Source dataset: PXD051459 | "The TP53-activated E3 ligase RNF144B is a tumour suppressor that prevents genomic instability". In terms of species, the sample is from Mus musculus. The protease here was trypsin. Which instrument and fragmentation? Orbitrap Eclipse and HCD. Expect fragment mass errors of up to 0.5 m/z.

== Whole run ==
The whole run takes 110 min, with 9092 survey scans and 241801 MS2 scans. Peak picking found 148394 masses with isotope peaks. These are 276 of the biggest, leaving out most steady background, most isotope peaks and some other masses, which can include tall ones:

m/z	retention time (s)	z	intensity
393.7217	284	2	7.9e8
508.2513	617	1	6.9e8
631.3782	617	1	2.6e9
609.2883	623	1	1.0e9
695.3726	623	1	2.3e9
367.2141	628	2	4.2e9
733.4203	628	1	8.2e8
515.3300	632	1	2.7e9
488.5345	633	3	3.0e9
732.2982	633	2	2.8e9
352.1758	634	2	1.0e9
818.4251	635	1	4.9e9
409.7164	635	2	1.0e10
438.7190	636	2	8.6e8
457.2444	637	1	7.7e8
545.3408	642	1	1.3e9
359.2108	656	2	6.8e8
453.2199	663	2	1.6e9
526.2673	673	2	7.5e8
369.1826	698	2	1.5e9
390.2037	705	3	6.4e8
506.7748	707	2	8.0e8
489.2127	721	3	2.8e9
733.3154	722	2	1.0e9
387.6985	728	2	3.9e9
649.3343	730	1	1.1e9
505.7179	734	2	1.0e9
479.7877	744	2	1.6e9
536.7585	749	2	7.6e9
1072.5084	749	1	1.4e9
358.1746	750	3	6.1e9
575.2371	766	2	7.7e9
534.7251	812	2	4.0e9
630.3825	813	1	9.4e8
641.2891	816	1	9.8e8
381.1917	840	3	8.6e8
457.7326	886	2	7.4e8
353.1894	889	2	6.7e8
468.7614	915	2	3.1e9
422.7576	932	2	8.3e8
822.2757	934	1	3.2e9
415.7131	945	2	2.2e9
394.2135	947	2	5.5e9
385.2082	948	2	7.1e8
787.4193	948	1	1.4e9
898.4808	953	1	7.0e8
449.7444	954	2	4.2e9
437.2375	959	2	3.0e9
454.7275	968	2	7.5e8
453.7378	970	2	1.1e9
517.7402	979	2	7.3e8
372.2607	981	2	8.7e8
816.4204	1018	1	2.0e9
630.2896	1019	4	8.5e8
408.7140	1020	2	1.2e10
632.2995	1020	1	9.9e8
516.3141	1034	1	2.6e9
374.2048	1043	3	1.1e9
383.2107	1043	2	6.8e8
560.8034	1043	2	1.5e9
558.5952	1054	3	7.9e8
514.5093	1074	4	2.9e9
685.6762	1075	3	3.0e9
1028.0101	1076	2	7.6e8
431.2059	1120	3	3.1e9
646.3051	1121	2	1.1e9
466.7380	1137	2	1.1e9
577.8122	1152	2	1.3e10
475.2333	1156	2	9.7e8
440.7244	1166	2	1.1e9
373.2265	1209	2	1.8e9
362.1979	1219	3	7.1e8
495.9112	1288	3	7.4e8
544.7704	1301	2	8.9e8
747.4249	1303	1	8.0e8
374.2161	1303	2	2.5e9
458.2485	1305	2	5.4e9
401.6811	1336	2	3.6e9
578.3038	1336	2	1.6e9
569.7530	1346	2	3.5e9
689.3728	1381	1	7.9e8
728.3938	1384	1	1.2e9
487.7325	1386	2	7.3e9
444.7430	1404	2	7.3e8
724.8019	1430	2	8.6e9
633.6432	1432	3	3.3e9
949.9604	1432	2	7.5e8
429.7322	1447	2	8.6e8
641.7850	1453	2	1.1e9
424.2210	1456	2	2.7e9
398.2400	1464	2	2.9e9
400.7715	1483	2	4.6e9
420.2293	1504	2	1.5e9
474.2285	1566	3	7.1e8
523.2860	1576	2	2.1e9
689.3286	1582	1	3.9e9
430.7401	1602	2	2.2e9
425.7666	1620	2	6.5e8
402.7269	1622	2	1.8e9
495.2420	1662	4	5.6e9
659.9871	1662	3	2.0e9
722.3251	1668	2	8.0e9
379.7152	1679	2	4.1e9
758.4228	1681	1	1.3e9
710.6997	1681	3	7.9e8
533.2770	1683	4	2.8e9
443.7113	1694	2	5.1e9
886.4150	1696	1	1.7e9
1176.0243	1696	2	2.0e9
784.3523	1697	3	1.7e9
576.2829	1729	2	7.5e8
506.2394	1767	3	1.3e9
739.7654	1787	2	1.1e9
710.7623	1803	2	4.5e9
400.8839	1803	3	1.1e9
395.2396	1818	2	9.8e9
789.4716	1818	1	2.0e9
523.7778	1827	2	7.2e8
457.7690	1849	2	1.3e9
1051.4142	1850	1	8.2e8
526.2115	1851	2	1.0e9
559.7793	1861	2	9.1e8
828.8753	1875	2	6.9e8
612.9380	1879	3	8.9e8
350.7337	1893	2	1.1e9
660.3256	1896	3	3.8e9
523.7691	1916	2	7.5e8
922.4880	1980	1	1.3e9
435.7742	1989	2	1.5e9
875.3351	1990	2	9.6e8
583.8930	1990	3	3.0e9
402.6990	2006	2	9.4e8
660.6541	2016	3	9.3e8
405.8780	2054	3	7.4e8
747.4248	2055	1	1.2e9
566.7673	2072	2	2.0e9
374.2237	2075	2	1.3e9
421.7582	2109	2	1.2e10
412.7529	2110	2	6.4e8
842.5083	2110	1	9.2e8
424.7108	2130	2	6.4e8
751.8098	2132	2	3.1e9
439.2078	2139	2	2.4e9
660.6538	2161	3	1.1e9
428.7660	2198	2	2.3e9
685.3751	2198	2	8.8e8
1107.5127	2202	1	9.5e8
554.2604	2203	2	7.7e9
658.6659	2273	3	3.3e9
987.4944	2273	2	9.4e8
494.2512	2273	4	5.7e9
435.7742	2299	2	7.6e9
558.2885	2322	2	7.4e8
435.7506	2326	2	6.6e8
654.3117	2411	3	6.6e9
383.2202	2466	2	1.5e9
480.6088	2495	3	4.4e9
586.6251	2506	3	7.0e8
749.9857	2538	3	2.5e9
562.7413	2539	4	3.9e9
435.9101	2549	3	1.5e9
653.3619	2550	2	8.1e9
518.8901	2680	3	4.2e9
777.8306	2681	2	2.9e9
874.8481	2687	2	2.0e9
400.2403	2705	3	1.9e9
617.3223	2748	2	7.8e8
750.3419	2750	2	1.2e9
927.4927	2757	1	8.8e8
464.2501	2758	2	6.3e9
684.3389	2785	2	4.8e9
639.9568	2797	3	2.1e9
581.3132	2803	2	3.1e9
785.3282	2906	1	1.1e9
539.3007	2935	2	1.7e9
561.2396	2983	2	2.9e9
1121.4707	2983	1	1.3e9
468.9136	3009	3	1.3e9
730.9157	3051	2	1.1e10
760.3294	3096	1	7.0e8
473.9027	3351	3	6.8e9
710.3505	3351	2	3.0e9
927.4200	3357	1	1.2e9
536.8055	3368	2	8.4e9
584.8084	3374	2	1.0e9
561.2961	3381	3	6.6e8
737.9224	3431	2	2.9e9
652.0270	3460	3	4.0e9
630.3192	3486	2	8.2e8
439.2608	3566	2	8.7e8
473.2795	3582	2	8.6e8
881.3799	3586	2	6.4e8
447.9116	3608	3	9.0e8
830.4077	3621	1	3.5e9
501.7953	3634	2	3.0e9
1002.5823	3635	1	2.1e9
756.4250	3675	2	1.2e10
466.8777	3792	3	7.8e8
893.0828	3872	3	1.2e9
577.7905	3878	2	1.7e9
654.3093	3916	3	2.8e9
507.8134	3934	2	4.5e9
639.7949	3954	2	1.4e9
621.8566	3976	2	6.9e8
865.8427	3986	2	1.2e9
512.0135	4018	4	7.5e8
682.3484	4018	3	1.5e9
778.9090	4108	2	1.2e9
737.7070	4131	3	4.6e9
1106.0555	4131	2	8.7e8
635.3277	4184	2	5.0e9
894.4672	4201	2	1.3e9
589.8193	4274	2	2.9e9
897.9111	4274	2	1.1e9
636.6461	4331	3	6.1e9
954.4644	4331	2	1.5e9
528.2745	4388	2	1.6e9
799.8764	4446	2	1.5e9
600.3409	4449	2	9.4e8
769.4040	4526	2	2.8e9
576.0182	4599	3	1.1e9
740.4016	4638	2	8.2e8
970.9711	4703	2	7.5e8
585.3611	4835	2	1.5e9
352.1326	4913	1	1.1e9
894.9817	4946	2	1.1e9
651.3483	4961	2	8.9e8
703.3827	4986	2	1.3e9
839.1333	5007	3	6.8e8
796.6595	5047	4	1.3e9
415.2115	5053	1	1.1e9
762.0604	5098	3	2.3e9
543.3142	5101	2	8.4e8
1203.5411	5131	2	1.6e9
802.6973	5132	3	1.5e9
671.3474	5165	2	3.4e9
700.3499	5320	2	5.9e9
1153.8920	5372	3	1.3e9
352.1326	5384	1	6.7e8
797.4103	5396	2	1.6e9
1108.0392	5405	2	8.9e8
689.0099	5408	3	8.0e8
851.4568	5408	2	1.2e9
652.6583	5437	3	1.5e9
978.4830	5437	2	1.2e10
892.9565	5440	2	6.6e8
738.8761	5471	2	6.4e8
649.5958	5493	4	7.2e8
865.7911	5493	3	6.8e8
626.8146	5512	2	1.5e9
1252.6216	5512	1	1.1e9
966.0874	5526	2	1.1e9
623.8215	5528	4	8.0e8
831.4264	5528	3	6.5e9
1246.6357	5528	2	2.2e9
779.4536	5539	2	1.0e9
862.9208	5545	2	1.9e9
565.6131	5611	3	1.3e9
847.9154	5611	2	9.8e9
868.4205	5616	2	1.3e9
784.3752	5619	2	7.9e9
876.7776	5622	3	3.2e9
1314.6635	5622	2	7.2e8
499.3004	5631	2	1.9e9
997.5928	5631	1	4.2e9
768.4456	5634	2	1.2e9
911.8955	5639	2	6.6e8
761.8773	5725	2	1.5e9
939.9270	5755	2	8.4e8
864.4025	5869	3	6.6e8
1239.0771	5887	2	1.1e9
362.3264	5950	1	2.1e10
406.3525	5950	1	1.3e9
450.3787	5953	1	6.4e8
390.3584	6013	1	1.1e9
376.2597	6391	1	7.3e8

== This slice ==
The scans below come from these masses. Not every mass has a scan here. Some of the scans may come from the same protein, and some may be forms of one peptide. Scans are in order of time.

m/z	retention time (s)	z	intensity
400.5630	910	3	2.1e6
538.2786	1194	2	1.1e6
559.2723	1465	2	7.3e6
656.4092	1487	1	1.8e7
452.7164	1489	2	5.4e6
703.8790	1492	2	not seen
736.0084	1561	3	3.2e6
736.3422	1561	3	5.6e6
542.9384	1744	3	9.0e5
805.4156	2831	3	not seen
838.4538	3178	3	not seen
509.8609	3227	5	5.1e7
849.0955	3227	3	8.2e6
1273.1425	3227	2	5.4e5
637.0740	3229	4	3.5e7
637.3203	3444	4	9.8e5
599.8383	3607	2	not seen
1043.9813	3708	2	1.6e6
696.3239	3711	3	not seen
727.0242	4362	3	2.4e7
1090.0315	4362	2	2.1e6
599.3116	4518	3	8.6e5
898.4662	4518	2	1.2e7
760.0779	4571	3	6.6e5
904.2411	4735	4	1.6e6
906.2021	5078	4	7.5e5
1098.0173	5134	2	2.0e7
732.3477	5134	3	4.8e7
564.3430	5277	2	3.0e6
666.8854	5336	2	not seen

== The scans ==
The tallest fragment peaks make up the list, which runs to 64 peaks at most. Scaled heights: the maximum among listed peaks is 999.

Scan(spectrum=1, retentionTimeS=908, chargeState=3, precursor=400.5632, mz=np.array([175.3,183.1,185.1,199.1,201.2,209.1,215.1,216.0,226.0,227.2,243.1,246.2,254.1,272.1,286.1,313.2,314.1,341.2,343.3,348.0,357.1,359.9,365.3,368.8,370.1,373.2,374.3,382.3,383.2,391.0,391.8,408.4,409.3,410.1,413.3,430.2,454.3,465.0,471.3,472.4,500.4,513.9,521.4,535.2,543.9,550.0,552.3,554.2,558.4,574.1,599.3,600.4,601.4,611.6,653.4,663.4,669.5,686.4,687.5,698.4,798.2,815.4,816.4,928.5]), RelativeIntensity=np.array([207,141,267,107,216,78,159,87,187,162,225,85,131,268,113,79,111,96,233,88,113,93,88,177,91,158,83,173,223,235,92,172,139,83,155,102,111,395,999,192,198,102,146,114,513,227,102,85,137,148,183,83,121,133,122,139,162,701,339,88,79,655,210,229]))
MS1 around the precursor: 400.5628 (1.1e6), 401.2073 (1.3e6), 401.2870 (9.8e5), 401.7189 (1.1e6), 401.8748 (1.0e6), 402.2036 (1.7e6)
Marked peaks: 374.3 y3 | 471.3 y4 | 599.3 y5 | 686.4 y6 | 815.4 y7 | 408.4 y7^2+ | 928.5 y8 | 465.0 y8^2+ | 500.4 y9^2+ | 543.9 y10^2+ | 201.2 b2 | 272.1 b3 | 601.4 b6 | 365.3 b7^2+ | 286.1 y2-NH3 | 183.1 b2-H2O | 472.4 y4 isotope | 600.4 y5 isotope | 687.5 y6 isotope | 816.4 y7 isotope
Hits:
  ISALESQPARK, probability 99%

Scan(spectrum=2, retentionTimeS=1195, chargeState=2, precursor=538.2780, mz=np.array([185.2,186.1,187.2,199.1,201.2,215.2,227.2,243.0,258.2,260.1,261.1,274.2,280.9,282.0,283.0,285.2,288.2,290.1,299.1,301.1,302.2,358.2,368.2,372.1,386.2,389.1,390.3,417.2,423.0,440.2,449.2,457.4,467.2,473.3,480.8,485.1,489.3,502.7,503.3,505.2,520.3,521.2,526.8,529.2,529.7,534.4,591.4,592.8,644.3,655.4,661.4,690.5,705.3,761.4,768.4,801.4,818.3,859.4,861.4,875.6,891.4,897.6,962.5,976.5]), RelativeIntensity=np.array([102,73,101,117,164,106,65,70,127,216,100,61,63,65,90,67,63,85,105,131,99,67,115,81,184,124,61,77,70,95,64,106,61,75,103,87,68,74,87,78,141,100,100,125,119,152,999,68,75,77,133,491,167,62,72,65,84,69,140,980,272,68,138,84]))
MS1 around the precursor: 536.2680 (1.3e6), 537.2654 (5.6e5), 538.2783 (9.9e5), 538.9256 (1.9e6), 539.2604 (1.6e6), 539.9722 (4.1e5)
Marked peaks: 534.4 y6 | 591.4 y7 | 690.5 y8 | 761.4 y9 | 875.6 y11 | 201.2 b2 | 258.2 b3 | 386.2 b5 | 215.2 y2-NH3 | 801.4 y10-NH3 | 368.2 b5-H2O | 457.4 a6
Hits:
  SLGGAVGSASGGR, probability 99%

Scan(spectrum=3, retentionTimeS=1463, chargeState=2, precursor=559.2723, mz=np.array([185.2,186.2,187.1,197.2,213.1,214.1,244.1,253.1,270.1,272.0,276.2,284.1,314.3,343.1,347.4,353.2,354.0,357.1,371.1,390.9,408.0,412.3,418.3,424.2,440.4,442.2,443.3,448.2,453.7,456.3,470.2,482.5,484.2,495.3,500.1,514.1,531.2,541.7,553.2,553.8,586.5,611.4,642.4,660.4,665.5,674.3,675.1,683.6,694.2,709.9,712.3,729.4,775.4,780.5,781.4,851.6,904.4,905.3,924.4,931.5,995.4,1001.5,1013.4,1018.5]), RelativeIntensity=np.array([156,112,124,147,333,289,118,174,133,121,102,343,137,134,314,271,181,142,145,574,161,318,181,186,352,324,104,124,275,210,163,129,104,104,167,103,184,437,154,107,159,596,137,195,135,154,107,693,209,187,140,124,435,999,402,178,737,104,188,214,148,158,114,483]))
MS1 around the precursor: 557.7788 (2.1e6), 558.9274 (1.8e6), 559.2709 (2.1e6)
Marked peaks: 276.2 y2 | 347.4 y3 | 418.3 y4 | 531.2 y5 | 660.4 y6 | 775.4 y7 | 904.4 y8 | 1018.5 y9 | 343.1 b3 | 642.4 y6-H2O | 1001.5 y9-NH3 | 197.2 b2-NH3 | 905.3 y8 isotope
Hits:
  VNEDELAAEK, probability 99%

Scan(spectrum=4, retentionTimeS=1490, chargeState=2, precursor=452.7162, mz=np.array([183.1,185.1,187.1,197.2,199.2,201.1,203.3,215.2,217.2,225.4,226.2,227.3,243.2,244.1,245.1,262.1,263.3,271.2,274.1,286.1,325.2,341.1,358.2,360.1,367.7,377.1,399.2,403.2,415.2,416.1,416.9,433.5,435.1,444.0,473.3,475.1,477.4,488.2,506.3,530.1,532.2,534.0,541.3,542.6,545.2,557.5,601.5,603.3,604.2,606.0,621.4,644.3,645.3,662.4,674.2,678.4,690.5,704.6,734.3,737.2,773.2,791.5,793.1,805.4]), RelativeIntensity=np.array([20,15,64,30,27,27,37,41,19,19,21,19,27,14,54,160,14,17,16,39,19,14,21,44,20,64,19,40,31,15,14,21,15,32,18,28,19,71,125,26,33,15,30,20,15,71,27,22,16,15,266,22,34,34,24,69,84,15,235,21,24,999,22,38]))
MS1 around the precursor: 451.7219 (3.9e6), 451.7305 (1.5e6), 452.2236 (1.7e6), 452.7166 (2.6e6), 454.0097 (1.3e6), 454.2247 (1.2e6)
Marked peaks: 262.1 y2 | 377.1 y3 | 506.3 y4 | 621.4 y5 | 734.3 y6 | 791.5 y7 | 488.2 y4-H2O | 603.3 y5-H2O
Hits:
  IGIDEDDK, probability 95%

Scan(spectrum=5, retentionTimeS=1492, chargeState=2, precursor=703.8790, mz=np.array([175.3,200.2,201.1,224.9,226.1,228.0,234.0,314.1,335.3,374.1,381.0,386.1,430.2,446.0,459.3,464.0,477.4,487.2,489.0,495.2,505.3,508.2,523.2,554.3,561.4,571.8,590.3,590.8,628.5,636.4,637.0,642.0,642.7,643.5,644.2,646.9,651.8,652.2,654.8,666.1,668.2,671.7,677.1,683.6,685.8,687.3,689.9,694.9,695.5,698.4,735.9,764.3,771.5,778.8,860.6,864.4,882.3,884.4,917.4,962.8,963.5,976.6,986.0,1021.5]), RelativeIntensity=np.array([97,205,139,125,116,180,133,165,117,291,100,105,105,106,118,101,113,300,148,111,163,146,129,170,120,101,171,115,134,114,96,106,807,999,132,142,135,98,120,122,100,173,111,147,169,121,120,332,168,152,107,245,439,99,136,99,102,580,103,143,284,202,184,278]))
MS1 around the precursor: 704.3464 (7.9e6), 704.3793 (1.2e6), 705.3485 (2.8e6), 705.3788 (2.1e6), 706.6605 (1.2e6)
Marked peaks: 489.0 y4 | 643.5 y6 | 771.5 y7 | 884.4 y8 | 1021.5 y9 | 590.3 y11^2+ | 646.9 y12^2+ | 228.0 b2 | 386.1 b4 | 523.2 b5 | 636.4 b6 | 764.3 b7 | 505.3 b5-H2O | 200.2 a2 | 495.2 a5 | 694.9 prec-H2O^2+
Hits:
  NLASHIQPGTVNR, probability 99%

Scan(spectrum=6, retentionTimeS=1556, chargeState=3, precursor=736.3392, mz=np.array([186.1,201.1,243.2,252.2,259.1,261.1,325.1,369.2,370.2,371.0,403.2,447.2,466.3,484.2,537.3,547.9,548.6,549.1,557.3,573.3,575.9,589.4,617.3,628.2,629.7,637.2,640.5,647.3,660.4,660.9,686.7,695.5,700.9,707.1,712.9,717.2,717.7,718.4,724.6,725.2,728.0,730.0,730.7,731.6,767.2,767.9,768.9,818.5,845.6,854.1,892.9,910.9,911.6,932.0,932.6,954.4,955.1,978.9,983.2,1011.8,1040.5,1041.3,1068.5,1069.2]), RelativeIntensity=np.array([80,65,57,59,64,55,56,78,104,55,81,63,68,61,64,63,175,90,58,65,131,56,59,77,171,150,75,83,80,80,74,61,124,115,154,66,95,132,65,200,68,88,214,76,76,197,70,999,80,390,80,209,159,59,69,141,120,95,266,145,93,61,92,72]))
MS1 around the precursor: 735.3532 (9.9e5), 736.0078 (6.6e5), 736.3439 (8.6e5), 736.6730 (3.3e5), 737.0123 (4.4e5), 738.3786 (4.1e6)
Marked peaks: 637.2 y7 | 548.6 y12^2+ | 617.3 y13^2+ | 660.9 y14^2+ | 717.7 y15^2+ | 767.9 y16^2+ | 818.5 y17^2+ | 854.1 y18^2+ | 910.9 y19^2+ | 954.4 y20^2+ | 983.2 y21^2+ | 1011.8 y22^2+ | 1068.5 y24^2+ | 712.9 y24^3+ | 186.1 b3 | 243.2 b4 | 707.1 b16^2+ | 369.2 b6-H2O | 484.2 b7-NH3 | 730.7 prec-H2O^3+
Hits:
  AGGGGSNATTLSHPGFGTSGGSSN(deam)K, probability 40%

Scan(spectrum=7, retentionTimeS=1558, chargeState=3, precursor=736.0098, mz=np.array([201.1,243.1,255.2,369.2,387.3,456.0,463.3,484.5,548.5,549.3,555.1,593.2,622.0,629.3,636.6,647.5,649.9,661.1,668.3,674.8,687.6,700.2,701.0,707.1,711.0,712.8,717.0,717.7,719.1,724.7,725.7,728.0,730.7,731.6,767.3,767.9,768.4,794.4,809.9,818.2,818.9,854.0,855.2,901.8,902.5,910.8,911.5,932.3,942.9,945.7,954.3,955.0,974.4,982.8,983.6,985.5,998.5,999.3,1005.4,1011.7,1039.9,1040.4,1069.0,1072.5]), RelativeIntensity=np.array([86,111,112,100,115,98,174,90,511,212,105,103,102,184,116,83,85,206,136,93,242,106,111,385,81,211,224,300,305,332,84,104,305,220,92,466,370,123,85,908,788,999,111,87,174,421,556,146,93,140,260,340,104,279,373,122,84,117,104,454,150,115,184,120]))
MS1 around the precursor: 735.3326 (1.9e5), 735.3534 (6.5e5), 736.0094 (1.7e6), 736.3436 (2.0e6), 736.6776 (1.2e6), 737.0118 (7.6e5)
Marked peaks: 794.4 y9 | 998.5 y11 | 548.5 y12^2+ | 717.0 y15^2+ | 767.3 y16^2+ | 818.2 y17^2+ | 910.8 y19^2+ | 954.3 y20^2+ | 982.8 y21^2+ | 1039.9 y23^2+ | 243.1 b4 | 387.3 b6 | 974.4 b12 | 707.1 b16^2+ | 369.2 b6-H2O or y8^2+ | 636.6 y20^3+ or y7
Hits:
  AGGGGSNATTLSHPGFGTSGGSSNK, probability 99%

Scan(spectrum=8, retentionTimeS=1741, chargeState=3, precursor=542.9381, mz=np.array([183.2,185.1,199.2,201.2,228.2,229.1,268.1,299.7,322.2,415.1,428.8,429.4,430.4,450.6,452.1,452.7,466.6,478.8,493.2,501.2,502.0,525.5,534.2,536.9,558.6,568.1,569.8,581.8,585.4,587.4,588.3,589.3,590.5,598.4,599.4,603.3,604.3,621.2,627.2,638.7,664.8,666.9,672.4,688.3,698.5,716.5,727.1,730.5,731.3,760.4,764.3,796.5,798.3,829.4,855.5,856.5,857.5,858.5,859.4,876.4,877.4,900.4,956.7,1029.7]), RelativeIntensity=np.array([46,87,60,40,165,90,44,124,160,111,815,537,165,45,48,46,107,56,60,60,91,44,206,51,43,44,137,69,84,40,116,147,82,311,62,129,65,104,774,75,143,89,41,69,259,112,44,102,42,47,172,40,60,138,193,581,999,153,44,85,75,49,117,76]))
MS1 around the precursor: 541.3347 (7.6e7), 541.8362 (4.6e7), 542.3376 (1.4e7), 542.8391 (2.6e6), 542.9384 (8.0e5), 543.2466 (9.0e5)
Marked peaks: 501.2 y5 | 598.4 y6 | 299.7 y6^2+ | 798.3 y8 | 585.4 b6 | 698.5 b7 | 829.4 b8 | 415.1 b8^2+ | 900.4 b9 | 1029.7 b10
Hits:
  RQGDAGIMAEPASAPR, probability 99%

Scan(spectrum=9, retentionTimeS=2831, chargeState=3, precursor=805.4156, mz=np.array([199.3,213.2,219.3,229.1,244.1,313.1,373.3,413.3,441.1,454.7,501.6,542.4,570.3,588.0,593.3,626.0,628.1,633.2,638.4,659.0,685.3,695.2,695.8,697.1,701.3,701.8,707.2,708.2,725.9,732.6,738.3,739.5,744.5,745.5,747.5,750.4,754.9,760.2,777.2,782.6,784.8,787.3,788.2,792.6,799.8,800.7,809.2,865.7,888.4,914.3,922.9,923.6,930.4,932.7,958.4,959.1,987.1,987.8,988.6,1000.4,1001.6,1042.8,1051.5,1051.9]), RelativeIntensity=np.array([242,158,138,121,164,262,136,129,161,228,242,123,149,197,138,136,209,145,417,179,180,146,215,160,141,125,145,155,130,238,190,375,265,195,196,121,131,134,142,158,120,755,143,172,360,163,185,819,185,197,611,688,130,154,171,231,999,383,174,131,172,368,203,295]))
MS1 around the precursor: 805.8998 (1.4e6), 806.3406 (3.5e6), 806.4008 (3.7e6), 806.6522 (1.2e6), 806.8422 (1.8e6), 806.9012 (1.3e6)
Marked peaks: 638.4 y6 | 1001.6 y9 | 701.3 y12^2+ | 744.5 y13^2+ | 865.7 y16^2+ | 922.9 y17^2+ | 987.1 y19^2+ | 1051.9 y20^2+ | 739.5 y21^3+ | 199.3 b2 | 313.1 b3 | 570.3 b6 | 685.3 b7 | 1042.8 y20-H2O^2+ | 501.6 y5 or y9^2+ | 799.8 prec-H2O^3+
Hits:
  VVNEGADGGQSVYHIHLHVLGGR, probability 99%

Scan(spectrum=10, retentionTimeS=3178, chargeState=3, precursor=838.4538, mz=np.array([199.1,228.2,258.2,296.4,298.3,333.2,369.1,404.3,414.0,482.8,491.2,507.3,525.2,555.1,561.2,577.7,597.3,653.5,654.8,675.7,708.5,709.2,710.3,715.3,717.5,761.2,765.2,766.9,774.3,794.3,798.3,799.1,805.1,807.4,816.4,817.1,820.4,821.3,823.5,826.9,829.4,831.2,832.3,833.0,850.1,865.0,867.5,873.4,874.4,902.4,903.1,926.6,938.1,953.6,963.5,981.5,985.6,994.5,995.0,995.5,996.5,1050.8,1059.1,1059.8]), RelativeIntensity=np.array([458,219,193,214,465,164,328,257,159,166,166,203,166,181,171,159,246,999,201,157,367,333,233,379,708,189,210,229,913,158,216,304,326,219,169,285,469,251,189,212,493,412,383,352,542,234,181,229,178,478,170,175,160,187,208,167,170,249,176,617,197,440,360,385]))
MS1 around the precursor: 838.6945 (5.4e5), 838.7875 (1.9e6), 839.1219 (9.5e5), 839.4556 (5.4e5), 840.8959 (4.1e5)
Marked peaks: 404.3 y4 | 816.4 y8 | 953.6 y9 | 823.5 y16^2+ | 867.5 y17^2+ | 902.4 y18^2+ | 938.1 y19^2+ | 995.5 y20^2+ | 1059.1 y21^2+ | 805.1 y24^3+ | 199.1 b2 | 298.3 b3 | 525.2 b5 | 981.5 b10 | 507.3 b5-H2O | 963.5 b10-H2O | 653.5 y13^2+ or b13^2+ | 717.5 y7 or y14^2+
Hits:
  TPVVQNAASIVQPSPAHVGQQGLSK, probability 99%

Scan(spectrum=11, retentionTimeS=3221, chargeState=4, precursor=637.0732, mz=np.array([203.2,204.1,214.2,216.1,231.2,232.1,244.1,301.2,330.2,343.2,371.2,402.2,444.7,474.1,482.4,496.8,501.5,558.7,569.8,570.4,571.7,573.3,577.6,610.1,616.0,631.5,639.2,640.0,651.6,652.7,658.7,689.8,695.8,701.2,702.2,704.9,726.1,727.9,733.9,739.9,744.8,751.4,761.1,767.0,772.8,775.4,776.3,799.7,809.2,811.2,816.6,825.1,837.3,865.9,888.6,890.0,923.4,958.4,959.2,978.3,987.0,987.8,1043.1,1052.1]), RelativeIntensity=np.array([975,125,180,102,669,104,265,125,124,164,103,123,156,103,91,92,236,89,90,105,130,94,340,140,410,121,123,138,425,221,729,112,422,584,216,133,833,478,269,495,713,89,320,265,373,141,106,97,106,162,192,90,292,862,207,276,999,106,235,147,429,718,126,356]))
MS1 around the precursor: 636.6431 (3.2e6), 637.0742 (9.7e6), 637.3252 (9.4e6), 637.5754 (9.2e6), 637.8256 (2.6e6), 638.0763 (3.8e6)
Against scan 9, this peptide measures about 131.04 Da heavier. Shared peaks include that scan's y12^2+, y13^2+, y16^2+, y17^2+ and y19^2+. Moved by the same mass: scan 9's b2 to 330.2 (b3 here).
Marked peaks: 402.2 y4 | 751.4 y7 | 888.6 y8 | 651.6 y11^2+ | 701.2 y12^2+ | 744.8 y13^2+ | 496.8 y13^3+ | 837.3 y15^2+ | 558.7 y15^3+ | 865.9 y16^2+ | 577.6 y16^3+ | 923.4 y17^2+ | 616.0 y17^3+ | 958.4 y18^2+ | 987.0 y19^2+ | 658.7 y19^3+ | 231.2 b2 | 330.2 b3 | 203.2 a2 | 501.5 y5 or y9^2+ | 573.3 b5 or b12^2+ | 772.8 b15^2+ or y22^3+
Hits:
  MVVNEGADGGQSVYHIHLHVLGGR, probability 99%

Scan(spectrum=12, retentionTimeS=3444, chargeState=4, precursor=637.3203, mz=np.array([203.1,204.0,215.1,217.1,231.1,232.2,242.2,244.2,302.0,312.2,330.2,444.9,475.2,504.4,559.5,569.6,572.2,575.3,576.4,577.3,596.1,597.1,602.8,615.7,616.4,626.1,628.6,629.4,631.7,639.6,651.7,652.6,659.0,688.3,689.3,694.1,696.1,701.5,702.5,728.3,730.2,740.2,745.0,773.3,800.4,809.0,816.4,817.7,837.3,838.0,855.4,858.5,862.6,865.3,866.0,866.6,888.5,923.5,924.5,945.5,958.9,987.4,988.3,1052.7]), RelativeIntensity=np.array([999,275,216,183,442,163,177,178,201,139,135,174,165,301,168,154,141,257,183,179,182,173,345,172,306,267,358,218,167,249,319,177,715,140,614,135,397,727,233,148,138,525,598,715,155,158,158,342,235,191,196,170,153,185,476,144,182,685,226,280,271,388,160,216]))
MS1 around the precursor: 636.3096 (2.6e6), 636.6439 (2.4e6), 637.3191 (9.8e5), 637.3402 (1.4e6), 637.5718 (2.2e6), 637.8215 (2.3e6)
Relative to scan 11, the neutral mass is about 0.99 Da heavier. Recurring here: scan 11's y8, y15^2+, y16^2+, y17^2+, y17^3+, y18^2+, y19^2+ and y19^3+.
Marked peaks: 888.5 y8 | 444.9 y8^2+ | 809.0 y14^2+ | 837.3 y15^2+ | 866.0 y16^2+ | 923.5 y17^2+ | 616.4 y17^3+ | 958.9 y18^2+ | 987.4 y19^2+ | 659.0 y19^3+ | 231.1 b2 | 330.2 b3 | 816.4 b8 | 773.3 b15^2+ | 215.1 y2-NH3 | 312.2 b3-H2O | 855.4 b9-H2O | 203.1 a2
Hits:
  MVVNEGADGGQ(deam)SVYHIHLHVLGGR, probability 50%

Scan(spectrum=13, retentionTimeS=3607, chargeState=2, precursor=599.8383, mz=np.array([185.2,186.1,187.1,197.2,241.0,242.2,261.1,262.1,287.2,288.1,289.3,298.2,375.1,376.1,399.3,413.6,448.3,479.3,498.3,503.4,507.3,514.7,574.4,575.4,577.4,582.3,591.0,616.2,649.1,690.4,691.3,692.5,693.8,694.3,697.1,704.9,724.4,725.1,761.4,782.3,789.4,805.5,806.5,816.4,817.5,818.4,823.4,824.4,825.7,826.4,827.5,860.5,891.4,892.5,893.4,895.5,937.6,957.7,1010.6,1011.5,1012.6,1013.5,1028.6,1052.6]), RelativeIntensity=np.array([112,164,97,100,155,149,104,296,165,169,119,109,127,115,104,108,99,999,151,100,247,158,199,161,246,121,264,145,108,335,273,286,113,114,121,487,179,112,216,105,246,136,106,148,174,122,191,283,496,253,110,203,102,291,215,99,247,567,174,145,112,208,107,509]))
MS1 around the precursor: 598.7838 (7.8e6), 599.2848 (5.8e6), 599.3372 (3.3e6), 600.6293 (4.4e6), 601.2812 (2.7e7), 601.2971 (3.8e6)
Marked peaks: 577.4 y5 | 690.4 y6 | 789.4 y7 | 860.5 y8 | 957.7 y9 | 479.3 y9^2+ | 1028.6 y10 | 242.2 b3 | 1052.6 b11 | 1010.6 y10-H2O | 591.0 prec-H2O^2+
Hits:
  VAAPAVLN(deam)DISK, probability 95%

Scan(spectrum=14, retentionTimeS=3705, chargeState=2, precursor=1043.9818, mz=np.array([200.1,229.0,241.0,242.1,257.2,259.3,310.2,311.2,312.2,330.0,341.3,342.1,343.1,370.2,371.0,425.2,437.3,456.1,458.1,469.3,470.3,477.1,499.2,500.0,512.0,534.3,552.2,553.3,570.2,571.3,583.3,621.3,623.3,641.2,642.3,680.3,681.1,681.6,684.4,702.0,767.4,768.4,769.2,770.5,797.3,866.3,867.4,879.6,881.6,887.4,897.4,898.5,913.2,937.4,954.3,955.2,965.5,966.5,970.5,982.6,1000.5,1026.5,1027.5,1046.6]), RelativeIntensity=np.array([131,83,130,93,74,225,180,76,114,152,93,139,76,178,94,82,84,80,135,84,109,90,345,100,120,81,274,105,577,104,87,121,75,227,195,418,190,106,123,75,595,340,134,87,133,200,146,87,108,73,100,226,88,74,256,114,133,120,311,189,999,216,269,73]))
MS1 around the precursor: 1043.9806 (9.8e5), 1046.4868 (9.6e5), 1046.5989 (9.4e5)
Marked peaks: 310.2 y2 | 425.2 y3 | 512.0 y4 | 583.3 y5 | 680.3 y6 | 767.4 y7 | 866.3 y8 | 965.5 y9 | 241.0 b2 | 370.2 b3 | 499.2 b4 | 570.2 b5 | 641.2 b6 | 897.4 b8 | 954.3 b9 | 552.2 b5-H2O | 623.3 b6-H2O | 937.4 b9-NH3 | 342.1 a3 | 571.3 b5 isotope | 681.1 y6 isotope | 768.4 y7 isotope | 955.2 b9 isotope
Hits:
  (pyro)-QEEEAAQQGPAVVSPASDYK, probability 99%

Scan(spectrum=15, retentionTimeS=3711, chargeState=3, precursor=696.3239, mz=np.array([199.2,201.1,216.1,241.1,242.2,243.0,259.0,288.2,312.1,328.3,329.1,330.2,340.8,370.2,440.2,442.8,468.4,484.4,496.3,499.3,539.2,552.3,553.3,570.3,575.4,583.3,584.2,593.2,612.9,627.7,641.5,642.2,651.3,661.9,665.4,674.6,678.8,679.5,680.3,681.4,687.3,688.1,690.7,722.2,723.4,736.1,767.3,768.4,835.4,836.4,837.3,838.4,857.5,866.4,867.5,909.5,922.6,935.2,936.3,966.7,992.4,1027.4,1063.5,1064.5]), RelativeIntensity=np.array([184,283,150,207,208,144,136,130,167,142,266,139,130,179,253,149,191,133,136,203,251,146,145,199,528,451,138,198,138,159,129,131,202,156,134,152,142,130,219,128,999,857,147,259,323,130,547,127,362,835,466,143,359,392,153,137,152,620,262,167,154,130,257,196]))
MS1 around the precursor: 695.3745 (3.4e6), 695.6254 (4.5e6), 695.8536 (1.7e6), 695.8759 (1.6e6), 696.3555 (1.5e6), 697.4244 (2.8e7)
Same neutral mass as scan 14, at another charge and at about the same time. Shared peaks include that scan's b2, b3, b4, b5, y5, y6, y7 and y8.
Marked peaks: 583.3 y5 | 680.3 y6 | 340.8 y6^2+ | 767.3 y7 | 866.4 y8 | 241.1 b2 | 370.2 b3 | 499.3 b4 | 570.3 b5 | 584.2 y5 isotope | 768.4 y7 isotope | 867.5 y8 isotope
Hits:
  (pyro)-QEEEAAQQGPAVVSPASDYK, probability 90%

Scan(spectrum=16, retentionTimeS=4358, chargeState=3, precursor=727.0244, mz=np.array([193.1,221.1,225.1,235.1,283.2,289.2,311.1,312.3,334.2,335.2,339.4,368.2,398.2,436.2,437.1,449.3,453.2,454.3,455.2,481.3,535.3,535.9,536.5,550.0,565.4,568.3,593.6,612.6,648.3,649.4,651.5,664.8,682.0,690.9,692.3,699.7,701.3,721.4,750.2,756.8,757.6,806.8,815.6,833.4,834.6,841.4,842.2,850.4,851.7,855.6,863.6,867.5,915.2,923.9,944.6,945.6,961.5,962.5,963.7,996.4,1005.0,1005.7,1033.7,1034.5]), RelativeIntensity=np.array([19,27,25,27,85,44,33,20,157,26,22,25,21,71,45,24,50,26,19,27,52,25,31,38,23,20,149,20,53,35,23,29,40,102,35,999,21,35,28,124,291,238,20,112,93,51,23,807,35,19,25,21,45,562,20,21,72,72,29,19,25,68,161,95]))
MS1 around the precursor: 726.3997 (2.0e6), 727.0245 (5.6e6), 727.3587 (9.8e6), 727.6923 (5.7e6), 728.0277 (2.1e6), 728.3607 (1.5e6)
Marked peaks: 289.2 y2 | 436.2 y3 | 535.3 y4 | 648.3 y5 | 833.4 y7 | 961.5 y8 | 550.0 y9^2+ | 593.6 y10^2+ | 699.7 y12^2+ | 756.8 y13^2+ | 806.8 y14^2+ | 850.4 y15^2+ | 923.9 y16^2+ | 1005.0 y17^2+ | 1033.7 y18^2+ | 334.2 b3 | 568.3 b5 | 453.2 a4
Hits:
  LGYFSVDPDSHQGQIVFNR, probability 99%

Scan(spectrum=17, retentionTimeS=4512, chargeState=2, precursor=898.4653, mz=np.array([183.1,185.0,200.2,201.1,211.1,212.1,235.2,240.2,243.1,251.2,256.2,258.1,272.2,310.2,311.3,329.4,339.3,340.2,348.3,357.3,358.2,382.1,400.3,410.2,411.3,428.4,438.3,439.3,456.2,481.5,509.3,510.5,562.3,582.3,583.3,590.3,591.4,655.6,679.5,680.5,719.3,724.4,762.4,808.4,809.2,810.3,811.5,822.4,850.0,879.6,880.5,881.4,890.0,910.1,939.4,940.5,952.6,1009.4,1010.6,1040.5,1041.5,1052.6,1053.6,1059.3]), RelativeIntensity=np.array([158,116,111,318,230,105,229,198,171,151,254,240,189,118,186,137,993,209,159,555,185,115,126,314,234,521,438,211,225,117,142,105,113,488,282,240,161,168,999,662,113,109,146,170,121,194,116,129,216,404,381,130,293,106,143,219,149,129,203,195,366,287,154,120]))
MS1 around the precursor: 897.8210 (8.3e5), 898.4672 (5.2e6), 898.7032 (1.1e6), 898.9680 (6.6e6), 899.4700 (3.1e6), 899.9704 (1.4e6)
Marked peaks: 582.3 y5 | 679.5 y6 | 808.4 y7 | 939.4 y8 | 1040.5 y9 | 256.2 b3 | 357.3 b4 | 456.2 b5 | 201.1 y2-H2O | 339.3 b4-H2O | 438.3 b5-H2O | 509.3 b6-H2O | 358.2 b4 isotope
Hits:
  VGVTVAQTTMEPHLLEA, probability 99%

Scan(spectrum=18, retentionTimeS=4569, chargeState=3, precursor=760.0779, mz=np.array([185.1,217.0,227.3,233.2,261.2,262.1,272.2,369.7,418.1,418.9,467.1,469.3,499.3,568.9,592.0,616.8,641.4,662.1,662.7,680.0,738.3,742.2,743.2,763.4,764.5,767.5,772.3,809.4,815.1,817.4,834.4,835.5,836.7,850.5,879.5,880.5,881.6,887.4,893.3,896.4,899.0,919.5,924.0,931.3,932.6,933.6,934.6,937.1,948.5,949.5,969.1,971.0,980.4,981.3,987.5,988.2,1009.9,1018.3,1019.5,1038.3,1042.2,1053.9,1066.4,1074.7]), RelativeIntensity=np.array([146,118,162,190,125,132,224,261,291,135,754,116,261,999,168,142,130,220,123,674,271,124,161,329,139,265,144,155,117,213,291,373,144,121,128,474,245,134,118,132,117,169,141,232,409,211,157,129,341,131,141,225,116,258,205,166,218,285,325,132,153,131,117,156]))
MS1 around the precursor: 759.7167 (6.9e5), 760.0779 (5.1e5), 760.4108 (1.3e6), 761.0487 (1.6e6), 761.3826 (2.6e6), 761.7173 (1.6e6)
Marked peaks: 272.2 y2 | 499.3 y4 | 763.4 y6 | 834.4 y7 | 948.5 y8 | 592.0 y10^2+ | 767.5 b7 | 880.5 b8 | 817.4 y7-NH3 | 764.5 y6 isotope | 881.6 b8 isotope | 949.5 y8 isotope
Hits:
  LSRPSLLITDSFNATYVQPR, probability 99%

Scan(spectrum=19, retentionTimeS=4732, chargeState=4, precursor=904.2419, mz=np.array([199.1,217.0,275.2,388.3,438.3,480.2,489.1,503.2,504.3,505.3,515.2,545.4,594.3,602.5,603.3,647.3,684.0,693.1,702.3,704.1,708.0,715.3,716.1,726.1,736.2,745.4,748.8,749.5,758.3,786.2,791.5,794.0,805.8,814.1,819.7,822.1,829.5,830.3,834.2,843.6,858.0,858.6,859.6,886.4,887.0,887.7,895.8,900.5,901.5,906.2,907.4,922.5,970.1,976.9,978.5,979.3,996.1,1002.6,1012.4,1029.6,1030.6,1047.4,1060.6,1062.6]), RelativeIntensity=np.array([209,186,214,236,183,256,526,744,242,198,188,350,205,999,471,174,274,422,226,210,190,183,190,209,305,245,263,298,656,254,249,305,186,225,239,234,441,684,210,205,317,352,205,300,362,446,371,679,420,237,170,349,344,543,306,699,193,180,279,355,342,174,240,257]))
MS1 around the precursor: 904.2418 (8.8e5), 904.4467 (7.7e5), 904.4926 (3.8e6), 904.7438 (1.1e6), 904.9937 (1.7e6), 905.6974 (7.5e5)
Marked peaks: 275.2 y2 | 388.3 y3 | 503.2 y4 | 715.3 y6 | 829.5 y7 | 900.5 y8 | 1029.6 y9 | 438.3 b8^2+ | 489.1 b9^2+ | 545.4 b10^2+ | 758.3 b14^2+ | 858.0 b16^2+ | 887.0 b17^2+ | 978.5 b19^2+ | 594.3 b5 or y11^2+ | 602.5 y5 or b11^2+ | 504.3 y4 isotope | 901.5 y8 isotope
Hits:
  RKPVLPALTINPTIAEGPSPTSEGASEANLVDLQK, probability 99%

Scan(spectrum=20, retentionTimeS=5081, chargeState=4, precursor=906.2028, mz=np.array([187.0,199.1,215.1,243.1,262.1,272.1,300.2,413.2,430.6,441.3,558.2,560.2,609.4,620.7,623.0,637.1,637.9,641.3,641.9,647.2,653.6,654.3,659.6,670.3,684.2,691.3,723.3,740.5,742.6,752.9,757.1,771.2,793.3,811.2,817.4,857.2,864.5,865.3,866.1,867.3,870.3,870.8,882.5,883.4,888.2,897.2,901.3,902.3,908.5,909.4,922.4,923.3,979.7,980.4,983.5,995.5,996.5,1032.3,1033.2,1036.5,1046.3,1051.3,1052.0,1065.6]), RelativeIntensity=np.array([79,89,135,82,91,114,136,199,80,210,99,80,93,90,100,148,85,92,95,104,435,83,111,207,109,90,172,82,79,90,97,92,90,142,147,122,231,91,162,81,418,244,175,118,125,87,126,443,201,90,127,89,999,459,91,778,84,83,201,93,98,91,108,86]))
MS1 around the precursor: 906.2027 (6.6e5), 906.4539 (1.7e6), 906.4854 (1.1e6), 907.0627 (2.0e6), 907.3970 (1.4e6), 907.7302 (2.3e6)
Marked peaks: 272.1 y2 | 793.3 y6 | 623.0 y10^2+ | 653.6 y17^3+ | 870.3 y23^3+ | 243.1 b2 | 300.2 b3 | 558.2 b5 | 901.3 b8 | 641.3 b6-H2O | 215.1 a2 or b4^2+ | 979.7 y17^2+ or y8
Hits:
  ELGEETEIIPTLEPLPPHEVPGHQSVFMNEPR, probability 99%

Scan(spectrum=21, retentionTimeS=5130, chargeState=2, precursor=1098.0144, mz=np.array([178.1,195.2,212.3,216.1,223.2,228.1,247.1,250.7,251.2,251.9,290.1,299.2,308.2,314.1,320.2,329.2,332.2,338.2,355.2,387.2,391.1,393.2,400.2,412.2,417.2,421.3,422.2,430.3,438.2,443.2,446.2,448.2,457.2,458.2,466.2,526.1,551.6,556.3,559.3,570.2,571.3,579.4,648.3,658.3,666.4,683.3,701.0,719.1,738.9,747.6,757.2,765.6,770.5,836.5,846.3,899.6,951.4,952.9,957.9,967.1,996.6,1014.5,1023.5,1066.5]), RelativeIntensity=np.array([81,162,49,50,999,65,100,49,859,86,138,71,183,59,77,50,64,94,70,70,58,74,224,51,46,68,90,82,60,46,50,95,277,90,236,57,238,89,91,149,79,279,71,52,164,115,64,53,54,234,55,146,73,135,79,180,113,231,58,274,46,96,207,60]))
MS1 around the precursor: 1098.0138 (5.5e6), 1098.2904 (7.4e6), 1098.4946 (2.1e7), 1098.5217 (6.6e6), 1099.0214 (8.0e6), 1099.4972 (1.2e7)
Marked peaks: 400.2 y3 | 457.2 y4 | 570.2 y5 | 683.3 y6 | 770.5 y7 | 899.6 y8 | 1014.5 y9 | 251.2 b2 | 338.2 b3 | 466.2 b4 | 579.4 b5 | 666.4 b6 | 836.5 b8 | 951.4 b9 | 1066.5 b10 | 967.1 b18^2+ | 1023.5 b19^2+ | 556.3 y10-H2O^2+ | 320.2 b3-H2O | 448.2 b4-H2O | 648.3 b6-H2O | 223.2 a2 | 438.2 a4 | 765.6 b7 or y14^2+ | 458.2 y4 isotope
Hits:
  HISQISVADDDDESLLGHLM, probability 99%

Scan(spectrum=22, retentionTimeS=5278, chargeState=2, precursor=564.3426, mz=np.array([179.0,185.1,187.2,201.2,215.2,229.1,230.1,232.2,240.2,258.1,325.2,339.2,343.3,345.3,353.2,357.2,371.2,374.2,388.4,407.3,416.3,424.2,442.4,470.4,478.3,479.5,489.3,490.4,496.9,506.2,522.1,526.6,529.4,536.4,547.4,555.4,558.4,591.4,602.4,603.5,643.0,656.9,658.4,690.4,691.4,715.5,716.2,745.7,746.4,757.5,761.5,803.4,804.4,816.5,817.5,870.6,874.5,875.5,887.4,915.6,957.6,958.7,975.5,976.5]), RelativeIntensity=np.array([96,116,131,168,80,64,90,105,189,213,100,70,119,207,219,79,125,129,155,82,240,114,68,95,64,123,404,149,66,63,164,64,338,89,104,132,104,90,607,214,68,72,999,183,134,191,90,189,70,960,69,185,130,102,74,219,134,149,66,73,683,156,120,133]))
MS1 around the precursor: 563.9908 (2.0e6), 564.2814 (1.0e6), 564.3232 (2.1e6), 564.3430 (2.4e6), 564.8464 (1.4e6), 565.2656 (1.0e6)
Marked peaks: 232.2 y2 | 345.3 y3 | 416.3 y4 | 529.4 y5 | 658.4 y6 | 757.5 y7 | 870.6 y8 | 957.6 y9 | 479.5 y9^2+ | 258.1 b3 | 371.2 b4 | 470.4 b5 | 215.2 y2-NH3 | 240.2 b3-H2O | 353.2 b4-H2O | 230.1 a3 | 343.3 a4 | 442.4 a5 | 555.4 prec-H2O^2+ | 958.7 y9 isotope
Hits:
  GLSLVELAIGR, probability 99%

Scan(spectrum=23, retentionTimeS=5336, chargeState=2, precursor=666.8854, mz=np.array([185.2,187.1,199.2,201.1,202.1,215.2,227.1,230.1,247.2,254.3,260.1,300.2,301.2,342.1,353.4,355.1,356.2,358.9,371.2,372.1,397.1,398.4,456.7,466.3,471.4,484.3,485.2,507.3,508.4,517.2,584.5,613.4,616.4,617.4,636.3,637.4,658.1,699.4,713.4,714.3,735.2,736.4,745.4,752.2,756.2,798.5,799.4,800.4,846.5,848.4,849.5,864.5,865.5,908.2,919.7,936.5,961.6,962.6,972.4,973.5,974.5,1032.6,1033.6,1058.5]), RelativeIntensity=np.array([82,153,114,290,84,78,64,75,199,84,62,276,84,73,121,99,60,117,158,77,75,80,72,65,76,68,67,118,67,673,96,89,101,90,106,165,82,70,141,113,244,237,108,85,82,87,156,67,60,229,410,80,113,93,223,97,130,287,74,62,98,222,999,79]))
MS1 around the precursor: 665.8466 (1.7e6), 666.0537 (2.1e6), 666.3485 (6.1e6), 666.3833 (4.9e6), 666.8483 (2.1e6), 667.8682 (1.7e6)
Marked peaks: 507.3 y4 | 636.3 y5 | 735.2 y6 | 848.4 y7 | 961.6 y8 | 1032.6 y9 | 517.2 y9^2+ | 201.1 b2 | 300.2 b3 | 371.2 b4 | 484.3 b5 | 260.1 y2-H2O | 466.3 b5-H2O
Hits:
  SLVALLVETQMK picked at isotope +1, probability 90%

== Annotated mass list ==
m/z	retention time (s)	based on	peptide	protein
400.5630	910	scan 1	ISALESQPARK	Prrc2c
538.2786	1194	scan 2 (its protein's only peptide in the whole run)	SLGGAVGSASGGR	Znrf2 (rests on one peptide)
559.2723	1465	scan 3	VNEDELAAEK	Nol8
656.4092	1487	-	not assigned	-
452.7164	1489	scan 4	IGIDEDDK	Brd2
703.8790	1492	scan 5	NLASHIQPGTVNR	Gatad2b
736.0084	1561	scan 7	AGGGGSNATTLSHPGFGTSGGSSNK	Brd2
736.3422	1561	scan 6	AGGGGSNATTLSHPGFGTSGGSSN(deam)K (only a guess)	Brd2, if the peptide is right
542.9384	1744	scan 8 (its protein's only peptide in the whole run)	RQGDAGIMAEPASAPR	Uncharacterized protein C9orf40 homolog (Q8VCE4) (rests on one peptide)
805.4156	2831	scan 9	VVNEGADGGQSVYHIHLHVLGGR	Hint1
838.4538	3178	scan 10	TPVVQNAASIVQPSPAHVGQQGLSK	Gatad2b
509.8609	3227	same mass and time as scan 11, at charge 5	MVVNEGADGGQSVYHIHLHVLGGR	Hint1
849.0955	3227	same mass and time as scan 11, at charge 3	MVVNEGADGGQSVYHIHLHVLGGR	Hint1
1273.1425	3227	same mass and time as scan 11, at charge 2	MVVNEGADGGQSVYHIHLHVLGGR	Hint1
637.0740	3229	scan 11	MVVNEGADGGQSVYHIHLHVLGGR	Hint1
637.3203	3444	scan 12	MVVNEGADGGQ(deam)SVYHIHLHVLGGR (uncertain)	Hint1, if the peptide is right
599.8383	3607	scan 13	VAAPAVLN(deam)DISK	Prrc2c
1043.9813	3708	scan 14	(pyro)-QEEEAAQQGPAVVSPASDYK	Spag7
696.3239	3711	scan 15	(pyro)-QEEEAAQQGPAVVSPASDYK	Spag7
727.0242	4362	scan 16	LGYFSVDPDSHQGQIVFNR	Qars1
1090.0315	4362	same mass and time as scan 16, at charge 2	LGYFSVDPDSHQGQIVFNR	Qars1
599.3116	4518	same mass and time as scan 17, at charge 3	VGVTVAQTTMEPHLLEA	Qars1
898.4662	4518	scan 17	VGVTVAQTTMEPHLLEA	Qars1
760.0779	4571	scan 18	LSRPSLLITDSFNATYVQPR	Cpsf2
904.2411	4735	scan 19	RKPVLPALTINPTIAEGPSPTSEGASEANLVDLQK	Map2k2
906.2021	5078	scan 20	ELGEETEIIPTLEPLPPHEVPGHQSVFMNEPR	Cpsf2
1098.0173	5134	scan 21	HISQISVADDDDESLLGHLM	Hint1
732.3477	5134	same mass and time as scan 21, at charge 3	HISQISVADDDDESLLGHLM	Hint1
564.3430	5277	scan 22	GLSLVELAIGR	Map2k2
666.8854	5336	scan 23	SLVALLVETQMK picked at isotope +1	Smarcc1 (or a close relative)

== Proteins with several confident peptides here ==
- Scans 1 and 13: 2 peptides of Protein PRRC2C (Prrc2c, Q3TLH4). These scans cover residues 887-897 and 1948-1959 of its 2846 residues.
- Scans 4 and 7: 2 peptides of Bromodomain-containing protein 2 (Brd2, Q7JJ13). These scans cover residues 565-572 and 588-612 of its 798 residues. Scan 6 may belong here too.
- Scans 5 and 10: 2 peptides of Transcriptional repressor p66-beta (Gatad2b, Q8VHR5). These scans cover residues 201-225 and 320-332 of its 594 residues.
- Scans 9, 11 and 21: 3 peptides of Adenosine 5'-monophosphoramidase HINT1 (Hint1, P70349). These scans cover residues 59-78 and 96-119 of its 126 residues. Scan 12 may belong here too.
- Scans 16 and 17: 2 peptides of Glutamine--tRNA ligase (Qars1, Q8BML9). These scans cover residues 539-555 and 746-764 of its 775 residues.
- Scans 18 and 20: 2 peptides of Cleavage and polyadenylation specificity factor subunit 2 (Cpsf2, O35218). These scans cover residues 192-211 and 689-720 of its 782 residues.
- Scans 19 and 22: 2 peptides of Dual specificity mitogen-activated protein kinase kinase 2 (Map2k2, Q63932). These scans cover residues 5-39 and 254-264 of its 401 residues.